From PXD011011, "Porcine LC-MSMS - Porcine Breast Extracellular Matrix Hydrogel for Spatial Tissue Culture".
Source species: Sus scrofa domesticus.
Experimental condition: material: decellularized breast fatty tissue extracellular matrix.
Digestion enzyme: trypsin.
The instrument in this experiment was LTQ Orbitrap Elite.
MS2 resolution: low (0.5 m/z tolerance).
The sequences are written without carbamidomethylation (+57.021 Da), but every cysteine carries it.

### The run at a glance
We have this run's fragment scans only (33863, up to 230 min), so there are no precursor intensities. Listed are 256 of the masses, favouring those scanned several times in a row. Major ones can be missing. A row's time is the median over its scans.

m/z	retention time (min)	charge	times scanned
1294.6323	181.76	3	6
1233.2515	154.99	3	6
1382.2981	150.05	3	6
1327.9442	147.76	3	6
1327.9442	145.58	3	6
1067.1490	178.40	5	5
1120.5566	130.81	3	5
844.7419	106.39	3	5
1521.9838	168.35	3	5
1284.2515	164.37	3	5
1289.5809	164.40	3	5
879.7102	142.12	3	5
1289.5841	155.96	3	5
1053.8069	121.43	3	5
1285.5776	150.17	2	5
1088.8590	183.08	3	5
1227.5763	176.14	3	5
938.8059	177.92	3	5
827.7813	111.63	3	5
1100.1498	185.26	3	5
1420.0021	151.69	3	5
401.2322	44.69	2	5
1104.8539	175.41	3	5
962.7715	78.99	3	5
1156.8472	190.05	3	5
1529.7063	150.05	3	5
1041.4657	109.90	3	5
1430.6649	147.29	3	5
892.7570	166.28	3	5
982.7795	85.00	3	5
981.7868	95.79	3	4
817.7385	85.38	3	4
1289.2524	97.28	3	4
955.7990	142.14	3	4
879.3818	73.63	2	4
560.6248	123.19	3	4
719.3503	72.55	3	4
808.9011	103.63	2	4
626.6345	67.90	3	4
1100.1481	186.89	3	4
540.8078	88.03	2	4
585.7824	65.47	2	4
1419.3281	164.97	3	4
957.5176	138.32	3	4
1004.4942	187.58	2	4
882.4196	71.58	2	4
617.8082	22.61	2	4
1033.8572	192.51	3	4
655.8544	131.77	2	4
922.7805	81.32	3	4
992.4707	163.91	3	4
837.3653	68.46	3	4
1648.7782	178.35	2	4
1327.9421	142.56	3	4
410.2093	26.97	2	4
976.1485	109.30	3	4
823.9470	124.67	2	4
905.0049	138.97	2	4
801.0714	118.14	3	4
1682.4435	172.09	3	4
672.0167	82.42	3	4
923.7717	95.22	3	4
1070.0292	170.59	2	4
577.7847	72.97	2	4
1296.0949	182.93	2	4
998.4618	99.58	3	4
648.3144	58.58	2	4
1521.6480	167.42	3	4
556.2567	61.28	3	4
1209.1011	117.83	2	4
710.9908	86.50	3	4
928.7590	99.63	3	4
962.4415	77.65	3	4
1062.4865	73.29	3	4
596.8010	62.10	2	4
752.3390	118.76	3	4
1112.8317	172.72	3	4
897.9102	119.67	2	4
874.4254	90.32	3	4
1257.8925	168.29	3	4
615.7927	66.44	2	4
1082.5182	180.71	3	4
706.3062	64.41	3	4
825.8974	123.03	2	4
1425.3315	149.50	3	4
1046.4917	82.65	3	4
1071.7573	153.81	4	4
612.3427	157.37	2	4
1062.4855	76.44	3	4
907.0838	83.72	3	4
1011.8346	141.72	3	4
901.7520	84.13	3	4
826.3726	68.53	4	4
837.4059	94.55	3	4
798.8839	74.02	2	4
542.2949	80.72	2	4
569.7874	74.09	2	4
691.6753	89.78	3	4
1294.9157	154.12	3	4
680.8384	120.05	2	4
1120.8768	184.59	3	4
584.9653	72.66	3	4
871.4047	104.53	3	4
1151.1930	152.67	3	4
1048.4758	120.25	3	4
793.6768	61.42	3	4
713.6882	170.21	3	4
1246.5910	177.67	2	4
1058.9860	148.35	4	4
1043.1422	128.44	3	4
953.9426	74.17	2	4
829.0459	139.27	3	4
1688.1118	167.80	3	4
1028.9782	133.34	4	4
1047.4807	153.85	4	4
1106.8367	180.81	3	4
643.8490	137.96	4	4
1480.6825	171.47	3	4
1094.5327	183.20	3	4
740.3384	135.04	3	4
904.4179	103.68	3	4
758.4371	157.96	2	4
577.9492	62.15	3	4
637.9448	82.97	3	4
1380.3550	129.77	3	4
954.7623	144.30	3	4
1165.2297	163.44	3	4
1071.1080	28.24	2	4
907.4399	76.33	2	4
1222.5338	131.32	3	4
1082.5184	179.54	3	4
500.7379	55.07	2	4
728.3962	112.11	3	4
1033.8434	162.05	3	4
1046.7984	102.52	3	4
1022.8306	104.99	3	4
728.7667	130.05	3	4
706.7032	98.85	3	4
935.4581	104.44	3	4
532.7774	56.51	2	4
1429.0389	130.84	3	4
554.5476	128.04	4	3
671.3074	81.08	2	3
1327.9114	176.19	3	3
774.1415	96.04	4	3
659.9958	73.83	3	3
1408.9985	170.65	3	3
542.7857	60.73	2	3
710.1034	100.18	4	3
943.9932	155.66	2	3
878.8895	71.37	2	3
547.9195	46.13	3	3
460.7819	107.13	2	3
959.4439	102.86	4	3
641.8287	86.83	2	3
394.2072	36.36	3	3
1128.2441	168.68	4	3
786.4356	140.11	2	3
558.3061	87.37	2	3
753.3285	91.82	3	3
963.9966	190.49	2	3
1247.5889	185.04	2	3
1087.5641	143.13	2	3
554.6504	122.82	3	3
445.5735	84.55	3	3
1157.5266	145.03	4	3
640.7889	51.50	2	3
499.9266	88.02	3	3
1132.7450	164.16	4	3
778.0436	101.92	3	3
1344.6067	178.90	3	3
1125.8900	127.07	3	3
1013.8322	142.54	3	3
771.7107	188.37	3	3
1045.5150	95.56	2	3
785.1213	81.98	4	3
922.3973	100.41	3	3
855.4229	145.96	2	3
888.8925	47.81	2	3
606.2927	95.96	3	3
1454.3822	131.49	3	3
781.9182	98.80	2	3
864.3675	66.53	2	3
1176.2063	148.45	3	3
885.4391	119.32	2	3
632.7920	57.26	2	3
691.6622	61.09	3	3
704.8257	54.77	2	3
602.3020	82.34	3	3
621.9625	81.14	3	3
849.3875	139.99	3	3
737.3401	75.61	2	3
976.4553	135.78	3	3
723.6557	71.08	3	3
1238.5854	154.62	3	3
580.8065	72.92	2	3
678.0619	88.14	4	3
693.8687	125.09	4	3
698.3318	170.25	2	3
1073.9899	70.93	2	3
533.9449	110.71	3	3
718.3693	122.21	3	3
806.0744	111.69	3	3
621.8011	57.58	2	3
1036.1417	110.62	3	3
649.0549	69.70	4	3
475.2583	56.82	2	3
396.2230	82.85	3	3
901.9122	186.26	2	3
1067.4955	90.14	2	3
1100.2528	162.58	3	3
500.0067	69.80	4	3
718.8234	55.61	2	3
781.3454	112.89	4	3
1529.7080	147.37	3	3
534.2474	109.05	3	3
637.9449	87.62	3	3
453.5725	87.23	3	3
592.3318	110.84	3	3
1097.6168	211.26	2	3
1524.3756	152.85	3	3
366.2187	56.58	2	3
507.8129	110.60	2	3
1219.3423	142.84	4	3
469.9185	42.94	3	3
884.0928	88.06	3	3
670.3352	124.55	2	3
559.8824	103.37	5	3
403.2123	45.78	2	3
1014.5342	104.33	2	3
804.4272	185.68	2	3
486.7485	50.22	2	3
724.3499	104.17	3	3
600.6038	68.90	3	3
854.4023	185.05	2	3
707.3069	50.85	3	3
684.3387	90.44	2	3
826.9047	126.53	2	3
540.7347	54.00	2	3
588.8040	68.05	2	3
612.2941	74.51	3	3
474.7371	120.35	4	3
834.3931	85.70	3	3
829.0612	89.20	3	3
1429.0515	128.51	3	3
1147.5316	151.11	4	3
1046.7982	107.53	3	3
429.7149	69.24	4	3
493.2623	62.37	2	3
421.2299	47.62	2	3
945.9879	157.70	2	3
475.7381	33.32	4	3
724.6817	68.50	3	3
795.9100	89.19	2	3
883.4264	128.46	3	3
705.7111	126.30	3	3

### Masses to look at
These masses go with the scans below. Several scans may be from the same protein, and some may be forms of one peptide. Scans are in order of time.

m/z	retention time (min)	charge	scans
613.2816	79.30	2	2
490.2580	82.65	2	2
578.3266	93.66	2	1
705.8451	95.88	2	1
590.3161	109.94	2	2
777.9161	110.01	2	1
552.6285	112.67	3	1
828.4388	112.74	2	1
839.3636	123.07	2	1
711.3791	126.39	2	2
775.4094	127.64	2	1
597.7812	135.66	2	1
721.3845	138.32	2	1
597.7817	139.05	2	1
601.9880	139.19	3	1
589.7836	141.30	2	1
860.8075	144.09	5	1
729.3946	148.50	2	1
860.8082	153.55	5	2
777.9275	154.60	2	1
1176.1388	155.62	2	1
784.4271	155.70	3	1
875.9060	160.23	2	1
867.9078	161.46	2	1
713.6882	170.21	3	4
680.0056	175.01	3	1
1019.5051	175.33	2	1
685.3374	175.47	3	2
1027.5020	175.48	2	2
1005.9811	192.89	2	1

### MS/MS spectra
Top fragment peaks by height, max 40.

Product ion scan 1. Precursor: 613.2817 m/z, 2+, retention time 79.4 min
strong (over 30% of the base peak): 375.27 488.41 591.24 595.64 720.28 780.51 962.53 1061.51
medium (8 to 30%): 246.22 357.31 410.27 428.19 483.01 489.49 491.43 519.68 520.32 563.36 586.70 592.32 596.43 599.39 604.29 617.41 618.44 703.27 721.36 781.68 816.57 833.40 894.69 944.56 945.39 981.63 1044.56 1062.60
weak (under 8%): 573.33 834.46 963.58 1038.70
Likeliest peptide: EDSNYELEVK
Assignment confidence: 99%
Identified fragments: [(246.22, "y2"), (375.27, "y3"), (488.41, "y4"), (617.41, "y5"), (780.51, "y6"), (981.63, "y8"), (491.43, "y8++"), (357.31, "y3-H2O"), (599.39, "y5-H2O"), (428.19, "b4-H2O"), (591.24, "b5-H2O"), (720.28, "b6-H2O"), (833.40, "b7-H2O"), (962.53, "b8-H2O"), (1061.51, "b9-H2O"), (604.29, "parent-H2O++"), (489.49, "y4 iso1"), (592.32, "b5-H2O iso1"), (618.44, "y5 iso1"), (721.36, "b6-H2O iso1"), (781.68, "y6 iso1"), (1062.60, "b9-H2O iso1")]

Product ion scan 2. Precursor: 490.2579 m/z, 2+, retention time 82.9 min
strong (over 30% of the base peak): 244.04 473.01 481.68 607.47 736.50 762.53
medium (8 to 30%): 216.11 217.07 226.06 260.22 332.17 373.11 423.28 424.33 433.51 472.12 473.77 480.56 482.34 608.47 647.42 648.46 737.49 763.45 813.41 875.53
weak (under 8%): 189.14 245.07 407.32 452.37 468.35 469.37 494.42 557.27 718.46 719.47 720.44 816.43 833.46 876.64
Likeliest peptide: NEELAYLK
Assignment confidence: 99%
Identified fragments: [(260.22, "y2"), (423.28, "y3"), (494.42, "y4"), (607.47, "y5"), (736.50, "y6"), (433.51, "y7++"), (244.04, "b2"), (373.11, "b3"), (557.27, "b5"), (720.44, "b6"), (833.46, "b7"), (718.46, "y6-H2O"), (226.06, "b2-H2O"), (468.35, "b4-H2O"), (816.43, "b7-NH3"), (216.11, "a2"), (481.68, "parent-H2O++"), (608.47, "y5 iso1"), (737.49, "y6 iso1")]

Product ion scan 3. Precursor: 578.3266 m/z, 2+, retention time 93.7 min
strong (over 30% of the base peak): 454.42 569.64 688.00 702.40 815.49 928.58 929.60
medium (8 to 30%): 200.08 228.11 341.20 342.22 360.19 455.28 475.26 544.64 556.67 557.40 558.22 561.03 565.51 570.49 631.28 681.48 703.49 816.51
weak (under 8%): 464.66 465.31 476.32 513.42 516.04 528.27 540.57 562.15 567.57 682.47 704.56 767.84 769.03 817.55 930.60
Likeliest peptide: NILIQVDNAR
Assignment confidence: 99%
Identified fragments: [(360.19, "y3"), (475.26, "y4"), (702.40, "y6"), (815.49, "y7"), (928.58, "y8"), (228.11, "b2"), (341.20, "b3"), (454.42, "b4"), (681.48, "b6"), (557.40, "y5-NH3"), (200.08, "a2"), (569.64, "parent-H2O++"), (455.28, "b4 iso1"), (682.47, "b6 iso1"), (816.51, "y7 iso1")]

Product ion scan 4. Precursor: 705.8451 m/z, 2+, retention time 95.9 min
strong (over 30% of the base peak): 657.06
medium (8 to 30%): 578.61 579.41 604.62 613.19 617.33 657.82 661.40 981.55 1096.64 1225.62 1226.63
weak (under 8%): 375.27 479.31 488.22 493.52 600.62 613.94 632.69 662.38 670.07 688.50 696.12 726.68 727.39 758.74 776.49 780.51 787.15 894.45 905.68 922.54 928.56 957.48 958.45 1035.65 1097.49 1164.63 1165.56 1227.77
Likeliest peptide: ALEDSNYELEVK via the M+1 peak
Assignment confidence: 99%
Identified fragments: [(375.27, "y3"), (617.33, "y5"), (780.51, "y6"), (981.55, "y8"), (1096.64, "y9"), (1225.62, "y10"), (670.07, "y11++"), (922.54, "b8"), (1035.65, "b9"), (1164.63, "b10"), (604.62, "y10-H2O++"), (776.49, "b7-NH3"), (613.19, "b6-NH3 or y10++"), (1097.49, "y9 iso1"), (1165.56, "b10 iso1"), (1226.63, "y10 iso1")]

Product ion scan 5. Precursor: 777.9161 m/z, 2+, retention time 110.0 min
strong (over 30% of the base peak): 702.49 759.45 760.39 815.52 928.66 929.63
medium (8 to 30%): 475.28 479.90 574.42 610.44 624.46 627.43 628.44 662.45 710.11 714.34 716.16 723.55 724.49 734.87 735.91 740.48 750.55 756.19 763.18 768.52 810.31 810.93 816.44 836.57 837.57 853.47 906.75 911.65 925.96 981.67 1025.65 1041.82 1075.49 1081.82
Against scan 3, the neutral mass is about 399.18 Da heavier. The peaks in common include scan 3's y4, y6, y7 and y8. Moved by the same mass: scan 3's b2 to 627.43 (b6 here), b3 to 740.48 (b7 here), b4 to 853.47 (b8 here).
Likeliest peptide: VDNANILIQVDNAR
Assignment confidence: 90%
Identified fragments: [(475.28, "y4"), (574.42, "y5"), (702.49, "y6"), (815.52, "y7"), (928.66, "y8"), (1041.82, "y9"), (627.43, "b6"), (740.48, "b7"), (853.47, "b8"), (981.67, "b9"), (911.65, "y8-NH3"), (610.44, "b6-NH3"), (723.55, "b7-NH3"), (836.57, "b8-NH3"), (724.49, "b7-NH3 iso1"), (816.44, "y7 iso1"), (837.57, "b8-NH3 iso1"), (929.63, "y8 iso1")]

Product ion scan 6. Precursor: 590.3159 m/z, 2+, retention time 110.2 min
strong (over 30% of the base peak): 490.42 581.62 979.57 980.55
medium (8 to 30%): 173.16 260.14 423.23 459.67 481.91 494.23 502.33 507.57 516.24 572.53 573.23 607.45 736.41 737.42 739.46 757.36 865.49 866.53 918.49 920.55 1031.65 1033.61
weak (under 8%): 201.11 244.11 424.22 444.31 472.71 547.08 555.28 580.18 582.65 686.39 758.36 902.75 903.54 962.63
Against scan 2, this peptide measures about 200.12 Da heavier. Shared peaks include that scan's y2, y3, y4, y5 and y6. Shifted by that mass: that scan's b2 to 444.31 (b4 here), b3 to 573.23 (b5 here), b5 to 757.36 (b7 here), b6 to 920.55 (b8 here), b7 to 1033.61 (b9 here).
Likeliest peptide: SLNEELAYLK
Assignment confidence: 99%
Identified fragments: [(260.14, "y2"), (423.23, "y3"), (494.23, "y4"), (607.45, "y5"), (736.41, "y6"), (865.49, "y7"), (979.57, "y8"), (490.42, "y8++"), (547.08, "y9++"), (201.11, "b2"), (444.31, "b4"), (573.23, "b5"), (686.39, "b6"), (757.36, "b7"), (920.55, "b8"), (1033.61, "b9"), (555.28, "b5-H2O"), (903.54, "b8-NH3"), (173.16, "a2"), (581.62, "parent-H2O++"), (424.22, "y3 iso1"), (737.42, "y6 iso1"), (758.36, "b7 iso1"), (866.53, "y7 iso1"), (980.55, "y8 iso1")]

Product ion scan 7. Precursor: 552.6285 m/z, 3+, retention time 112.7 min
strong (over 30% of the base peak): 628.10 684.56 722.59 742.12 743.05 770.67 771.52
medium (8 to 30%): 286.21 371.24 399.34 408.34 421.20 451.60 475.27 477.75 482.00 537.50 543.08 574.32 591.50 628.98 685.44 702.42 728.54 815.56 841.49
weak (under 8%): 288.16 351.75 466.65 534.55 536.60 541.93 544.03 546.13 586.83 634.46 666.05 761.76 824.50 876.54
Relative to scan 5, this peptide measures about 101.05 Da heavier. Shared peaks include scan 5's y4, y5, y6 and y7. Shifted by that mass: scan 5's b7 to 841.49 (b8 here).
Likeliest peptide: TVDNANILIQVDNAR
Assignment confidence: 90%
Identified fragments: [(475.27, "y4"), (574.32, "y5"), (702.42, "y6"), (351.75, "y6++"), (815.56, "y7"), (408.34, "y7++"), (841.49, "b8"), (421.20, "b8++"), (477.75, "b9++"), (541.93, "b10++"), (591.50, "b11++"), (399.34, "y7-H2O++"), (824.50, "b8-NH3"), (288.16, "a3"), (728.54, "y13++ or b7")]

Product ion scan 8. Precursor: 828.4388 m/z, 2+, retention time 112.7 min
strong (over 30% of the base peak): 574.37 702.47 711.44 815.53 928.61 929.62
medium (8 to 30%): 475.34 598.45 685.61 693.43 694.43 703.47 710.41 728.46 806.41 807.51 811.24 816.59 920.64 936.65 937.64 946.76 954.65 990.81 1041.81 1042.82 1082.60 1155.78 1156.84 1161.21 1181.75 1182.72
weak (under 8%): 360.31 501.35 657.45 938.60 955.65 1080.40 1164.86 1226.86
Same neutral mass as scan 7, at another charge and at about the same time. Shared peaks include that scan's y4, y5, y6 and y7.
Likeliest peptide: TVDNANILIQVDNAR
Assignment confidence: 99%
Identified fragments: [(360.31, "y3"), (475.34, "y4"), (574.37, "y5"), (702.47, "y6"), (815.53, "y7"), (928.61, "y8"), (1041.81, "y9"), (1155.78, "y10"), (1226.86, "y11"), (501.35, "b5"), (728.46, "b7"), (954.65, "b9"), (1082.60, "b10"), (1181.75, "b11"), (598.45, "b6-NH3"), (710.41, "b7-H2O"), (711.44, "b7-NH3"), (936.65, "b9-H2O"), (1164.86, "b11-NH3"), (703.47, "y6 iso1"), (816.59, "y7 iso1"), (929.62, "y8 iso1"), (955.65, "b9 iso1"), (1042.82, "y9 iso1"), (1156.84, "y10 iso1")]

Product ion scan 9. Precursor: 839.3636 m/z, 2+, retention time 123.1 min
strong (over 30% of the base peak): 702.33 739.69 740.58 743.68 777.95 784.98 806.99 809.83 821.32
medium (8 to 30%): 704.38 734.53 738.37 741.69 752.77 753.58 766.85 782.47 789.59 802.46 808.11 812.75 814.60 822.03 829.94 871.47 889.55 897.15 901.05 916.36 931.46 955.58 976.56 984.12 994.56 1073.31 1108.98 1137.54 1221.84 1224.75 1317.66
Likeliest peptide: CSIGGGGLSSGGFSGGSFS
Assignment confidence: 85%
Identified fragments: [(802.46, "y9"), (889.55, "y10"), (976.56, "y11"), (1317.66, "y16"), (702.33, "b8"), (789.59, "b9"), (1137.54, "b13"), (1224.75, "b14"), (871.47, "y10-H2O")]

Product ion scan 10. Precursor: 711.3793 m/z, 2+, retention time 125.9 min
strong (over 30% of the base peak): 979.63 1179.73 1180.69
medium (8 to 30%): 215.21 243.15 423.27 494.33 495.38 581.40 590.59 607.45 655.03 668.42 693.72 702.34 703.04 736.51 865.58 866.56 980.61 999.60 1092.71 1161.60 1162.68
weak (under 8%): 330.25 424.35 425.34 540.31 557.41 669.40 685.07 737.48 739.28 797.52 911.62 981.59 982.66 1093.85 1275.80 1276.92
Against scan 6, the neutral mass is about 242.13 Da heavier. Recurring here: scan 6's y3, y4, y5, y6, y7 and y8. Moved by the same mass: scan 6's b7 to 999.60 (b9 here), b8 to 1162.68 (b10 here), b9 to 1275.80 (b11 here).
Likeliest peptide: IESLNEELAYLK
Assignment confidence: 99%
Identified fragments: [(423.27, "y3"), (494.33, "y4"), (607.45, "y5"), (736.51, "y6"), (865.58, "y7"), (979.63, "y8"), (1092.71, "y9"), (1179.73, "y10"), (590.59, "y10++"), (655.03, "y11++"), (243.15, "b2"), (330.25, "b3"), (557.41, "b5"), (999.60, "b9"), (1162.68, "b10"), (1275.80, "b11"), (581.40, "y10-H2O++"), (425.34, "b4-H2O"), (540.31, "b5-NH3"), (668.42, "b6-H2O"), (797.52, "b7-H2O"), (911.62, "b8-NH3"), (982.66, "b9-NH3"), (215.21, "a2"), (702.34, "parent-H2O++"), (737.48, "y6 iso1"), (866.56, "y7 iso1"), (980.61, "y8 iso1"), (1093.85, "y9 iso1"), (1180.69, "y10 iso1")]

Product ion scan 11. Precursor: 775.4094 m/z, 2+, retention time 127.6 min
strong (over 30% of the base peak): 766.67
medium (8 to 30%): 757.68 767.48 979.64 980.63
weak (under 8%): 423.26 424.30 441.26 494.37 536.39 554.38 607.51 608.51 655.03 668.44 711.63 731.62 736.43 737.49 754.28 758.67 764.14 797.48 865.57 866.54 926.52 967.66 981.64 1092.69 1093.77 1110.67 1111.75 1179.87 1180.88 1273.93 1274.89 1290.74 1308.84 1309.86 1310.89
Relative to scan 10, the neutral mass is about 128.06 Da heavier. The peaks in common include that scan's y4, y5, y6, y7, y8, y9, y10 and y11++.
Likeliest peptide: QIESLNEELAYLK
Assignment confidence: 99%
Identified fragments: [(423.26, "y3"), (494.37, "y4"), (607.51, "y5"), (736.43, "y6"), (865.57, "y7"), (979.64, "y8"), (1092.69, "y9"), (1179.87, "y10"), (1308.84, "y11"), (655.03, "y11++"), (711.63, "y12++"), (441.26, "b4-NH3"), (554.38, "b5-NH3"), (668.44, "b6-NH3"), (797.48, "b7-NH3"), (926.52, "b8-NH3"), (1110.67, "b10-NH3"), (766.67, "parent-H2O++"), (424.30, "y3 iso1"), (737.49, "y6 iso1"), (866.54, "y7 iso1"), (980.63, "y8 iso1"), (1111.75, "b10-NH3 iso1"), (1180.88, "y10 iso1"), (1309.86, "y11 iso1")]

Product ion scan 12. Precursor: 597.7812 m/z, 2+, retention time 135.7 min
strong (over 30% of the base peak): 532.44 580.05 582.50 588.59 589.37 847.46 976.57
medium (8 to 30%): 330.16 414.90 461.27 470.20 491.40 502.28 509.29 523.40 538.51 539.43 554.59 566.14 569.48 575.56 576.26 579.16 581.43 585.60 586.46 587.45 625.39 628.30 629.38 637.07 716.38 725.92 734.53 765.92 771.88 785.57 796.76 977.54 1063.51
Likeliest peptide: TDLEM(ox)QIESL
Assignment confidence: 99%
Identified fragments: [(461.27, "y4"), (330.16, "b3"), (734.53, "b6"), (847.46, "b7"), (976.57, "b8"), (1063.51, "b9"), (716.38, "b6-H2O"), (588.59, "parent-H2O++"), (977.54, "b8 iso1")]

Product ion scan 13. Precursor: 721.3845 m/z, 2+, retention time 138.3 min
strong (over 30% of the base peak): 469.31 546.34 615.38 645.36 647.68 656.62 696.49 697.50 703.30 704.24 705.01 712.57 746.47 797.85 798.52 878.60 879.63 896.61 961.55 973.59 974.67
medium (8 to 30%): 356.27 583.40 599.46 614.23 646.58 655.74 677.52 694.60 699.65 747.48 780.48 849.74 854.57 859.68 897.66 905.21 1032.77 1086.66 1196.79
Likeliest peptide: NQIINLTVDNANI
Assignment confidence: 99%
Identified fragments: [(546.34, "y5"), (645.36, "y6"), (746.47, "y7"), (859.68, "y8"), (973.59, "y9"), (1086.66, "y10"), (356.27, "b3"), (469.31, "b4"), (583.40, "b5"), (696.49, "b6"), (896.61, "b8"), (1196.79, "b11"), (780.48, "b7-NH3"), (878.60, "b8-H2O"), (712.57, "parent-H2O++"), (697.50, "b6 iso1"), (747.48, "y7 iso1"), (897.66, "b8 iso1"), (974.67, "y9 iso1")]

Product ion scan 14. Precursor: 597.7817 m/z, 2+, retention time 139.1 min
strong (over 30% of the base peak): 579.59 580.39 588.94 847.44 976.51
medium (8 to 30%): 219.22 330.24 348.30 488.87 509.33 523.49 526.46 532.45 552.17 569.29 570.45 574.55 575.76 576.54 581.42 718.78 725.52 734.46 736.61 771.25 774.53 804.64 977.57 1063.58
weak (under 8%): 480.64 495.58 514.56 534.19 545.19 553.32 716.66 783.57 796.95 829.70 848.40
Same precursor as scan 12, but 3 min later. The peaks in common include that scan's b3, b6, b7, b8 and b9.
Likeliest peptide: TDLEM(ox)QIESL
Assignment confidence: 99%
Identified fragments: [(219.22, "y2"), (348.30, "y3"), (736.61, "y6"), (330.24, "b3"), (734.46, "b6"), (847.44, "b7"), (976.51, "b8"), (1063.58, "b9"), (829.70, "b7-H2O"), (588.94, "parent-H2O++"), (977.57, "b8 iso1")]

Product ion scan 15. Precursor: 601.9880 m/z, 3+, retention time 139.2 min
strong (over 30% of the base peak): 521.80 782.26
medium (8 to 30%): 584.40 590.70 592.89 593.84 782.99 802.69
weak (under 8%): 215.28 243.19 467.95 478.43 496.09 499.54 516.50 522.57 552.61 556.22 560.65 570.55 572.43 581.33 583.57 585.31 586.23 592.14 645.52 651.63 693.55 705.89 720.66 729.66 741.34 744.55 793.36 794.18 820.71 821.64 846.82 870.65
Likeliest peptide: TVQGLEIELQSQLSMK
Assignment confidence: 90%
Identified fragments: [(478.43, "y4"), (693.55, "y6"), (821.64, "y7"), (467.95, "y8++"), (802.69, "y14++"), (499.54, "b5"), (870.65, "b8"), (720.66, "b13++")]

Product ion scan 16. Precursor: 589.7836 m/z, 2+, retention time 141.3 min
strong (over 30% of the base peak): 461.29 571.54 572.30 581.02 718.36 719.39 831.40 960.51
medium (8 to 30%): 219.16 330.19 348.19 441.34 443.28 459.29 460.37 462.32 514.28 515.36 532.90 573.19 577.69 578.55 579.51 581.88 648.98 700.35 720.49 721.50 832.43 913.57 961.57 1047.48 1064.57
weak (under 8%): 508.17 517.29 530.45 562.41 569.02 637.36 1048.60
Compared with scan 12, the neutral mass is about 16.00 Da lighter. Recurring here: that scan's b3 and y4. Shifted by that mass: that scan's b6 to 718.36, b7 to 831.40, b8 to 960.51, b9 to 1047.48.
Likeliest peptide: TDLEMQIESL
Assignment confidence: 99%
Identified fragments: [(219.16, "y2"), (348.19, "y3"), (461.29, "y4"), (330.19, "b3"), (459.29, "b4"), (718.36, "b6"), (831.40, "b7"), (960.51, "b8"), (1047.48, "b9"), (443.28, "y4-H2O"), (441.34, "b4-H2O"), (700.35, "b6-H2O"), (562.41, "a5"), (581.02, "parent-H2O++"), (460.37, "b4 iso1"), (462.32, "y4 iso1"), (719.39, "b6 iso1"), (961.57, "b8 iso1"), (1048.60, "b9 iso1")]

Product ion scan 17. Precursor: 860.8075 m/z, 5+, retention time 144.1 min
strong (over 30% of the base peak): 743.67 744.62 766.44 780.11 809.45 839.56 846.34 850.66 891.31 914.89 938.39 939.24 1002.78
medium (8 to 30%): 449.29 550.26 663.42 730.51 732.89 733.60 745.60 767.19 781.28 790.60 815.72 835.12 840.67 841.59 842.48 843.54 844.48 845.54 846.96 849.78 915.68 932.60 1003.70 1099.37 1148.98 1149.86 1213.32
Likeliest peptide: KNHEEEMRDLQNVSTGDVNVEMNAAPGVDLTELLNNM(ox)R via the M+1 peak
Assignment confidence: 70%
Other possibilities: KNHEEEMRDLQNVSTGDVNVEMNAAP(ox)GVDLTELLNNMR via the M+1 peak [5%]
Identified fragments (first sequence): [(550.26, "y4"), (663.42, "y5"), (744.62, "y13++"), (780.11, "y14++"), (815.72, "y15++"), (1002.78, "y18++"), (767.19, "b6"), (1099.37, "b19++"), (1148.98, "b20++"), (766.44, "b20+++"), (1213.32, "b21++"), (809.45, "b21+++"), (938.39, "b25+++ or y17++")]

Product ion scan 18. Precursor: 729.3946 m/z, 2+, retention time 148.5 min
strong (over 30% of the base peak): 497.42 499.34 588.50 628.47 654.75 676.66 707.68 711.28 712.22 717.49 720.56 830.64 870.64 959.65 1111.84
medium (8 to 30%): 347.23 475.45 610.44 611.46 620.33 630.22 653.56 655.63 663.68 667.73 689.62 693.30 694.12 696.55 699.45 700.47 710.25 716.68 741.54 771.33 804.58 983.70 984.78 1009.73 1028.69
Compared with scan 15, this peptide measures about 346.17 Da lighter. The peaks in common include that scan's b5 and b8. Shifted by that mass: that scan's y6 to 347.23 (y3 here), y7 to 475.45 (y4 here).
Likeliest peptide: TVQGLEIELQSQL
Assignment confidence: 99%
Identified fragments: [(347.23, "y3"), (475.45, "y4"), (588.50, "y5"), (717.49, "y6"), (830.64, "y7"), (959.65, "y8"), (499.34, "b5"), (628.47, "b6"), (741.54, "b7"), (870.64, "b8"), (983.70, "b9"), (1111.84, "b10"), (610.44, "b6-H2O"), (720.56, "parent-H2O++"), (984.78, "b9 iso1")]

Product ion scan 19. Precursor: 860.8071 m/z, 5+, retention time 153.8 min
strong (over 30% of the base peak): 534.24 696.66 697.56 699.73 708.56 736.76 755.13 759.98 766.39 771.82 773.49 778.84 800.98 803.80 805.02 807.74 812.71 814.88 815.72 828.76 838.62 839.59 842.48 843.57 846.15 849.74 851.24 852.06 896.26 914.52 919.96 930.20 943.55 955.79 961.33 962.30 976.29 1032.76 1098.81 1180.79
Likeliest peptide: unidentified

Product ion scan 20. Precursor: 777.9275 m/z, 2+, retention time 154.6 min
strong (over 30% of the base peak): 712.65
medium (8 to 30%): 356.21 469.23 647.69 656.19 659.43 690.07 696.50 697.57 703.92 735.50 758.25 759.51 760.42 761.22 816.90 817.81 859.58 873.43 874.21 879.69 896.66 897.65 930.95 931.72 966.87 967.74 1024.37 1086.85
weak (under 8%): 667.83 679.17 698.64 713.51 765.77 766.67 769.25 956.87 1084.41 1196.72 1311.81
Compared with scan 13, this peptide measures about 113.09 Da heavier. Shared peaks include scan 13's b3, b4, b6, b8 and b11. Shifted by that mass: scan 13's y5 to 659.43 (y6 here), y6 to 758.25 (y7 here), y7 to 859.58 (y8 here), y9 to 1086.85 (y10 here).
Likeliest peptide: NQIINLTVDNANIL
Assignment confidence: 90%
Identified fragments: [(659.43, "y6"), (758.25, "y7"), (859.58, "y8"), (1086.85, "y10"), (356.21, "b3"), (469.23, "b4"), (696.50, "b6"), (896.66, "b8"), (1196.72, "b11"), (879.69, "b8-NH3"), (769.25, "parent-H2O++"), (697.57, "b6 iso1"), (897.65, "b8 iso1")]

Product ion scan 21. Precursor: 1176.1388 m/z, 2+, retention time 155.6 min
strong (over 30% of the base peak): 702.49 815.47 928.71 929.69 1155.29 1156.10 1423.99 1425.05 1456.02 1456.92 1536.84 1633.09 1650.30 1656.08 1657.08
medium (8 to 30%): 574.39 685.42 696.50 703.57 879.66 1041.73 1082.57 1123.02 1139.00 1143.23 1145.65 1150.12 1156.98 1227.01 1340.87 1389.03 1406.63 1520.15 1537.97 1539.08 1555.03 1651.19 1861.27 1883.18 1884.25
Compared with scan 7, the neutral mass is about 695.40 Da heavier. Recurring here: that scan's y5, y6 and y7. Moved by the same mass: scan 7's b8 to 1536.84 (b14 here).
Likeliest peptide: NQIINLTVDNANILIQVDNAR
Assignment confidence: 99%
Identified fragments: [(574.39, "y5"), (702.49, "y6"), (815.47, "y7"), (928.71, "y8"), (1041.73, "y9"), (1156.10, "y10"), (1227.01, "y11"), (1340.87, "y12"), (1456.02, "y13"), (1555.03, "y14"), (1656.08, "y15"), (1883.18, "y17"), (696.50, "b6"), (1423.99, "b13"), (1536.84, "b14"), (1650.30, "b15"), (685.42, "y6-NH3"), (879.66, "b8-NH3"), (1520.15, "b14-NH3"), (1633.09, "b15-NH3"), (703.57, "y6 iso1"), (929.69, "y8 iso1"), (1156.98, "y10 iso1"), (1425.05, "b13 iso1"), (1456.92, "y13 iso1"), (1537.97, "b14 iso1"), (1651.19, "b15 iso1"), (1657.08, "y15 iso1"), (1884.25, "y17 iso1")]

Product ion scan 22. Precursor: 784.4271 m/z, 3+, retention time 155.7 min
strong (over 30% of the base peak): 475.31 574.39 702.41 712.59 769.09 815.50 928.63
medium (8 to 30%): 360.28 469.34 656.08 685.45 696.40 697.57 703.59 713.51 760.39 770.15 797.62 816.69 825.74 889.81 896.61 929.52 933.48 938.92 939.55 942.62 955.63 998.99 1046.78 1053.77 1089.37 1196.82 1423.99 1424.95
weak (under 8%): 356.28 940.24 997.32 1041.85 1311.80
Same neutral mass as scan 21, at another charge and at about the same time. The peaks in common include scan 21's b6, y5, y6, y7, y8 and y9.
Likeliest peptide: NQIINLTVDNANILIQVDNAR
Assignment confidence: 99%
Identified fragments: [(360.28, "y3"), (475.31, "y4"), (574.39, "y5"), (702.41, "y6"), (815.50, "y7"), (928.63, "y8"), (1041.85, "y9"), (998.99, "y18++"), (356.28, "b3"), (469.34, "b4"), (696.40, "b6"), (797.62, "b7"), (896.61, "b8"), (1196.82, "b11"), (656.08, "b12++"), (712.59, "b13++"), (769.09, "b14++"), (825.74, "b15++"), (889.81, "b16++"), (938.92, "b17++"), (1053.77, "b19++"), (1089.37, "b20++"), (685.45, "y6-NH3"), (697.57, "b6 iso1"), (703.59, "y6 iso1"), (816.69, "y7 iso1"), (929.52, "y8 iso1")]

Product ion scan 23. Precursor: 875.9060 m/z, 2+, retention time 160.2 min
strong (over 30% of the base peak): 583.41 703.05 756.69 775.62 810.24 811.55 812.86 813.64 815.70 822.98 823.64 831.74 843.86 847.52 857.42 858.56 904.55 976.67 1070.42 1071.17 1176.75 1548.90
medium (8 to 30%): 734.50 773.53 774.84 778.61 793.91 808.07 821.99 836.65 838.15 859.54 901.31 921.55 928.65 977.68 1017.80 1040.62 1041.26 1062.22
Against scan 14, the neutral mass is about 556.25 Da heavier. The peaks in common include that scan's b6, b7 and b8. Shifted by that mass: that scan's y2 to 775.62 (y7 here), y3 to 904.55 (y8 here).
Likeliest peptide: TDLEM(ox)QIESLNEELA
Assignment confidence: 85%
Identified fragments: [(775.62, "y7"), (904.55, "y8"), (1017.80, "y9"), (734.50, "b6"), (847.52, "b7"), (976.67, "b8"), (1176.75, "b10"), (1548.90, "b13"), (977.68, "b8 iso1")]

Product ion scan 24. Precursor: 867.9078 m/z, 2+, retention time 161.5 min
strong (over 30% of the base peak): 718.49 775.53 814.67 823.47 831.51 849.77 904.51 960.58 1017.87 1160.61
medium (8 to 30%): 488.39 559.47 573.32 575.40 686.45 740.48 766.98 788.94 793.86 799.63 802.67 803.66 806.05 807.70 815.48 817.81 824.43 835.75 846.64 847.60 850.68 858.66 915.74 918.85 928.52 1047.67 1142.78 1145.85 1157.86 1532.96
Compared with scan 23, this peptide measures about 16.00 Da lighter. Shared peaks include scan 23's y7, y8 and y9. Shifted by that mass: that scan's b6 to 718.49, b7 to 831.51, b8 to 960.58, b10 to 1160.61.
Likeliest peptide: TDLEMQIESLNEELA
Assignment confidence: 99%
Identified fragments: [(575.40, "y5"), (775.53, "y7"), (904.51, "y8"), (1017.87, "y9"), (1145.85, "y10"), (718.49, "b6"), (831.51, "b7"), (960.58, "b8"), (1047.67, "b9"), (1160.61, "b10"), (573.32, "b5-NH3")]

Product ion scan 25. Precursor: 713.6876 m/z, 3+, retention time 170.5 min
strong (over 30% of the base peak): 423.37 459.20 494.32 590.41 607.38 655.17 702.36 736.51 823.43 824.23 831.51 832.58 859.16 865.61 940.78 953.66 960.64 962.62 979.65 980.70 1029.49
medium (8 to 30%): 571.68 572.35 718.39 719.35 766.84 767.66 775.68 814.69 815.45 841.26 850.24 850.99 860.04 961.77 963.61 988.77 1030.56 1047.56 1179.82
Relative to scan 24, this peptide measures about 404.24 Da heavier. The peaks in common include that scan's b6, b7, b8 and b9. Moved by the same mass: scan 24's y5 to 979.65 (y8 here), y7 to 1179.82 (y10 here).
Likeliest peptide: TDLEMQIESLNEELAYLK
Assignment confidence: 99%
Identified fragments: [(423.37, "y3"), (494.32, "y4"), (607.38, "y5"), (736.51, "y6"), (865.61, "y7"), (979.65, "y8"), (1179.82, "y10"), (655.17, "y11++"), (775.68, "y13++"), (841.26, "y14++"), (459.20, "b4"), (718.39, "b6"), (831.51, "b7"), (960.64, "b8"), (1047.56, "b9"), (702.36, "b12++"), (823.43, "b14++"), (859.16, "b15++"), (940.78, "b16++"), (814.69, "b14-H2O++"), (850.24, "b15-H2O++"), (590.41, "y10++ or b5"), (766.84, "b13++ or y13-H2O++"), (832.58, "b7 iso1"), (961.77, "b8 iso1"), (980.70, "y8 iso1")]

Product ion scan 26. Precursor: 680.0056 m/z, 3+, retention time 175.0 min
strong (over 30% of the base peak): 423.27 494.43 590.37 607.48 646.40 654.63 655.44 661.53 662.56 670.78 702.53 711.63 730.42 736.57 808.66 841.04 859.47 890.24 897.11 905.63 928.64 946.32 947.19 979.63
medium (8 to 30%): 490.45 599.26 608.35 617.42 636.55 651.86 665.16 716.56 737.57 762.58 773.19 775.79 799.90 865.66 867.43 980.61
Relative to scan 25, this peptide measures about 101.05 Da lighter. Recurring here: that scan's y3, y4, y5, y6, y7, y8, y13++ and y14++. Moved by the same mass, divided by the ion's charge: scan 25's b6 to 617.42 (b5 here), b7 to 730.42 (b6 here), b8 to 859.47 (b7 here), b12++ to 651.86 (b11++ here), b14++ to 773.19 (b13++ here).
Likeliest peptide: DLEMQIESLNEELAYLK
Assignment confidence: 99%
Identified fragments: [(423.27, "y3"), (494.43, "y4"), (607.48, "y5"), (736.57, "y6"), (865.66, "y7"), (979.63, "y8"), (490.45, "y8++"), (590.37, "y10++"), (711.63, "y12++"), (775.79, "y13++"), (841.04, "y14++"), (905.63, "y15++"), (617.42, "b5"), (730.42, "b6"), (859.47, "b7"), (651.86, "b11++"), (716.56, "b12++"), (773.19, "b13++"), (808.66, "b14++"), (890.24, "b15++"), (599.26, "b5-H2O"), (737.57, "y6 iso1"), (980.61, "y8 iso1")]

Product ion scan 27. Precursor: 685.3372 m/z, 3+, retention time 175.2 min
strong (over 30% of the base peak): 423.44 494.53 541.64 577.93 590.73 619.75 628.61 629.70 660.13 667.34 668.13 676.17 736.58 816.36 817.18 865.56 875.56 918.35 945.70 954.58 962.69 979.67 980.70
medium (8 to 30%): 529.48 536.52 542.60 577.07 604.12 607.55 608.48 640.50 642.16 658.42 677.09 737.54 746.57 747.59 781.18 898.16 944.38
Relative to scan 26, this peptide measures about 15.99 Da heavier. Shared peaks include scan 26's y3, y4, y5, y6, y7, y8 and y10++. Shifted by that mass, divided by the ion's charge: scan 26's b6 to 746.57, b7 to 875.56, b11++ to 660.13, b13++ to 781.18, b15++ to 898.16.
Likeliest peptide: DLEM(ox)QIESLNEELAYLK
Assignment confidence: 99%
Identified fragments: [(423.44, "y3"), (494.53, "y4"), (607.55, "y5"), (736.58, "y6"), (865.56, "y7"), (979.67, "y8"), (590.73, "y10++"), (746.57, "b6"), (875.56, "b7"), (660.13, "b11++"), (781.18, "b13++"), (898.16, "b15++"), (954.58, "b16++"), (529.48, "b9-H2O++"), (737.54, "y6 iso1"), (980.70, "y8 iso1")]

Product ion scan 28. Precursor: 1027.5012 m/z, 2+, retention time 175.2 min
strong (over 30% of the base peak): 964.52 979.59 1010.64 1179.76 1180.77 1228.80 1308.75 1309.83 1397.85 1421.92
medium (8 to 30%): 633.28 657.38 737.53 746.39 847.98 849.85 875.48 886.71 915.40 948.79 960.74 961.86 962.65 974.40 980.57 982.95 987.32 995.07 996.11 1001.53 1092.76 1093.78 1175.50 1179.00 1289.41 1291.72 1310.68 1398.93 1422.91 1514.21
Same neutral mass as scan 27, in a different charge state and at about the same time. Recurring here: that scan's b6, b7 and y8.
Likeliest peptide: DLEM(ox)QIESLNEELAYLK
Assignment confidence: 80%
Identified fragments: [(979.59, "y8"), (1092.76, "y9"), (1179.76, "y10"), (1308.75, "y11"), (1421.92, "y12"), (633.28, "b5"), (746.39, "b6"), (875.48, "b7"), (1291.72, "y11-NH3"), (962.65, "b8 or y8-NH3"), (980.57, "y8 iso1"), (1093.78, "y9 iso1"), (1180.77, "y10 iso1"), (1309.83, "y11 iso1"), (1422.91, "y12 iso1")]

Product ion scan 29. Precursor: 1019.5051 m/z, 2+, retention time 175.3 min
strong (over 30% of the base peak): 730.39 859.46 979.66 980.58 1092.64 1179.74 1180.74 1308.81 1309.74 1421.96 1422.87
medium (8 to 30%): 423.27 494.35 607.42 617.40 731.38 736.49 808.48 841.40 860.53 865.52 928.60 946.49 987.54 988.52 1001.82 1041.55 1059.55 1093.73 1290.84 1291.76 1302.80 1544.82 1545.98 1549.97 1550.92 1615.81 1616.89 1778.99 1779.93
Same neutral mass as scan 26, in a different charge state and at about the same time. Recurring here: that scan's b6, b7, y3, y4, y5, y6, y7 and y8.
Likeliest peptide: DLEMQIESLNEELAYLK
Assignment confidence: 99%
Identified fragments: [(423.27, "y3"), (494.35, "y4"), (607.42, "y5"), (736.49, "y6"), (865.52, "y7"), (979.66, "y8"), (1092.64, "y9"), (1179.74, "y10"), (1308.81, "y11"), (1421.96, "y12"), (1549.97, "y13"), (617.40, "b5"), (730.39, "b6"), (859.46, "b7"), (946.49, "b8"), (1059.55, "b9"), (1544.82, "b13"), (1615.81, "b14"), (1778.99, "b15"), (841.40, "b7-H2O"), (928.60, "b8-H2O"), (1041.55, "b9-H2O"), (731.38, "b6 iso1"), (860.53, "b7 iso1"), (980.58, "y8 iso1"), (1093.73, "y9 iso1"), (1180.74, "y10 iso1"), (1309.74, "y11 iso1"), (1422.87, "y12 iso1"), (1545.98, "b13 iso1"), (1550.92, "y13 iso1"), (1616.89, "b14 iso1"), (1779.93, "b15 iso1")]

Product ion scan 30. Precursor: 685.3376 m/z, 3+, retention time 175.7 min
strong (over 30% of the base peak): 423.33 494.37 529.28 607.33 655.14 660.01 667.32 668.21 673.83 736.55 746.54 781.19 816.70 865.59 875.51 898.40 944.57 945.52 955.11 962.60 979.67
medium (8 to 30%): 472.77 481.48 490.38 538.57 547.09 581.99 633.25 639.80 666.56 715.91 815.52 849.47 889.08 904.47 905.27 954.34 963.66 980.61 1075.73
The same precursor as scan 27. Shared peaks include that scan's b11++, b13++, b15++, y3, y4, y6, y7 and y8.
Likeliest peptide: DLEM(ox)QIESLNEELAYLK
Assignment confidence: 99%
Identified fragments: [(423.33, "y3"), (494.37, "y4"), (736.55, "y6"), (865.59, "y7"), (979.67, "y8"), (490.38, "y8++"), (547.09, "y9++"), (655.14, "y11++"), (633.25, "b5"), (746.54, "b6"), (875.51, "b7"), (962.60, "b8"), (660.01, "b11++"), (781.19, "b13++"), (816.70, "b14++"), (898.40, "b15++"), (472.77, "b8-H2O++"), (889.08, "b15-H2O++"), (538.57, "b9++ or y9-NH3++"), (1075.73, "y9-NH3 or b9"), (963.66, "b8 iso1"), (980.61, "y8 iso1")]

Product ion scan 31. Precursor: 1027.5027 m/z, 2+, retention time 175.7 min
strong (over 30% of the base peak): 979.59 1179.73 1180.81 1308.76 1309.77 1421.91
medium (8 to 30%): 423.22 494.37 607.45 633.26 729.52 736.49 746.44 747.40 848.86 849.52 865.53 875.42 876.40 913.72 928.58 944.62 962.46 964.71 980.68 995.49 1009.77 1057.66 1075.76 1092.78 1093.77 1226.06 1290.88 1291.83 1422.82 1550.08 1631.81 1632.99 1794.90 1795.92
The same neutral mass as scan 30, at another charge and at about the same time. Recurring here: scan 30's b6, b7, b8, y3, y4, y6, y7 and y8.
Likeliest peptide: DLEM(ox)QIESLNEELAYLK
Assignment confidence: 99%
Identified fragments: [(423.22, "y3"), (494.37, "y4"), (607.45, "y5"), (736.49, "y6"), (865.53, "y7"), (979.59, "y8"), (1092.78, "y9"), (1179.73, "y10"), (1308.76, "y11"), (1421.91, "y12"), (1550.08, "y13"), (913.72, "y15++"), (633.26, "b5"), (746.44, "b6"), (875.42, "b7"), (962.46, "b8"), (1631.81, "b14"), (1794.90, "b15"), (729.52, "b6-NH3"), (1057.66, "b9-H2O"), (747.40, "b6 iso1"), (876.40, "b7 iso1"), (980.68, "y8 iso1"), (1093.77, "y9 iso1"), (1180.81, "y10 iso1"), (1309.77, "y11 iso1"), (1422.82, "y12 iso1"), (1795.92, "b15 iso1")]

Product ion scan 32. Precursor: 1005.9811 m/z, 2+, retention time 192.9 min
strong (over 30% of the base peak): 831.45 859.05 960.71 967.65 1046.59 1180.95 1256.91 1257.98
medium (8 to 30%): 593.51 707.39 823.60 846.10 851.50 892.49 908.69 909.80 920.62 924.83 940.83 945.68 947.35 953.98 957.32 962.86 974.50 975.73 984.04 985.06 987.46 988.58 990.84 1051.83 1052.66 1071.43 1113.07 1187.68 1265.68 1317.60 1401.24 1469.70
Compared with scan 25, the neutral mass is about 128.09 Da lighter. Recurring here: scan 25's b7 and b8. Moved by the same mass: scan 25's y8 to 851.50 (y7 here), y10 to 1051.83 (y9 here).
Likeliest peptide: TDLEMQIESLNEELAYL
Assignment confidence: 55%
Identified fragments: [(851.50, "y7"), (1051.83, "y9"), (1180.95, "y10"), (831.45, "b7"), (960.71, "b8"), (1256.91, "b11-H2O"), (1257.98, "b11-H2O iso1")]

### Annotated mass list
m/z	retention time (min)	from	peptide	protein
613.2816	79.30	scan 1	EDSNYELEVK	KRT10 (or a close relative)
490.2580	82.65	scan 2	NEELAYLK	KRT10 (or a close relative)
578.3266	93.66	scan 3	NILIQVDNAR	KRT10 (or a close relative)
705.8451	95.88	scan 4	ALEDSNYELEVK via the M+1 peak	KRT10 (or a close relative)
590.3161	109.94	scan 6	SLNEELAYLK	KRT10 (or a close relative)
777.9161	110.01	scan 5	VDNANILIQVDNAR	KRT10 (or a close relative)
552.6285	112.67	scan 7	TVDNANILIQVDNAR	KRT10 (or a close relative)
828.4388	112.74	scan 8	TVDNANILIQVDNAR	KRT10 (or a close relative)
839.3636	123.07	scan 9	CSIGGGGLSSGGFSGGSFS	KRT10 (or a close relative)
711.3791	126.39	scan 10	IESLNEELAYLK	KRT10 (or a close relative)
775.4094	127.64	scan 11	QIESLNEELAYLK	KRT10 (or a close relative)
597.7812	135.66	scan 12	TDLEM(ox)QIESL	KRT10 (or a close relative)
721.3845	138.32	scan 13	NQIINLTVDNANI	KRT10 (or a close relative)
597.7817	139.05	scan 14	TDLEM(ox)QIESL	KRT10 (or a close relative)
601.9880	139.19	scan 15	TVQGLEIELQSQLSMK	a variant or close relative of KRT10
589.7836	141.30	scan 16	TDLEMQIESL	KRT10 (or a close relative)
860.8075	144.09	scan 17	KNHEEEMRDLQNVSTGDVNVEMNAAPGVDLTELLNNM(ox)R via the M+1 peak (uncertain)	KRT10 (or a close relative), if the peptide is right
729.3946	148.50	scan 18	TVQGLEIELQSQL	a variant or close relative of KRT10
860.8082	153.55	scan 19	not assigned	-
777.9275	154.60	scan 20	NQIINLTVDNANIL	KRT10 (or a close relative)
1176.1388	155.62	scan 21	NQIINLTVDNANILIQVDNAR	KRT10 (or a close relative)
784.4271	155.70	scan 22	NQIINLTVDNANILIQVDNAR	KRT10 (or a close relative)
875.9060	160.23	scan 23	TDLEM(ox)QIESLNEELA	KRT10 (or a close relative)
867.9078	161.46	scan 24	TDLEMQIESLNEELA	KRT10 (or a close relative)
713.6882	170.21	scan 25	TDLEMQIESLNEELAYLK	KRT10 (or a close relative)
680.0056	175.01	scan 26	DLEMQIESLNEELAYLK	KRT10 (or a close relative)
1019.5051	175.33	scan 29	DLEMQIESLNEELAYLK	KRT10 (or a close relative)
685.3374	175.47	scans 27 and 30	DLEM(ox)QIESLNEELAYLK	KRT10 (or a close relative)
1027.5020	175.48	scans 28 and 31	DLEM(ox)QIESLNEELAYLK	KRT10 (or a close relative)
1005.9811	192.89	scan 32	TDLEMQIESLNEELAYL (uncertain)	KRT10 (or a close relative), if the peptide is right

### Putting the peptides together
- Scans 1, 2, 3, 4, 5, 6, 7, 8, 9, 10, 11, 12, 13, 14, 15, 16, 18, 20, 21, 22, 23, 24, 25, 26, 27, 29, 30 and 31: 19 peptides of Keratin, type I cytoskeletal 10 (KRT10, I3LDS3) or of its close relatives. Scans 17, 28 and 32 may belong here too.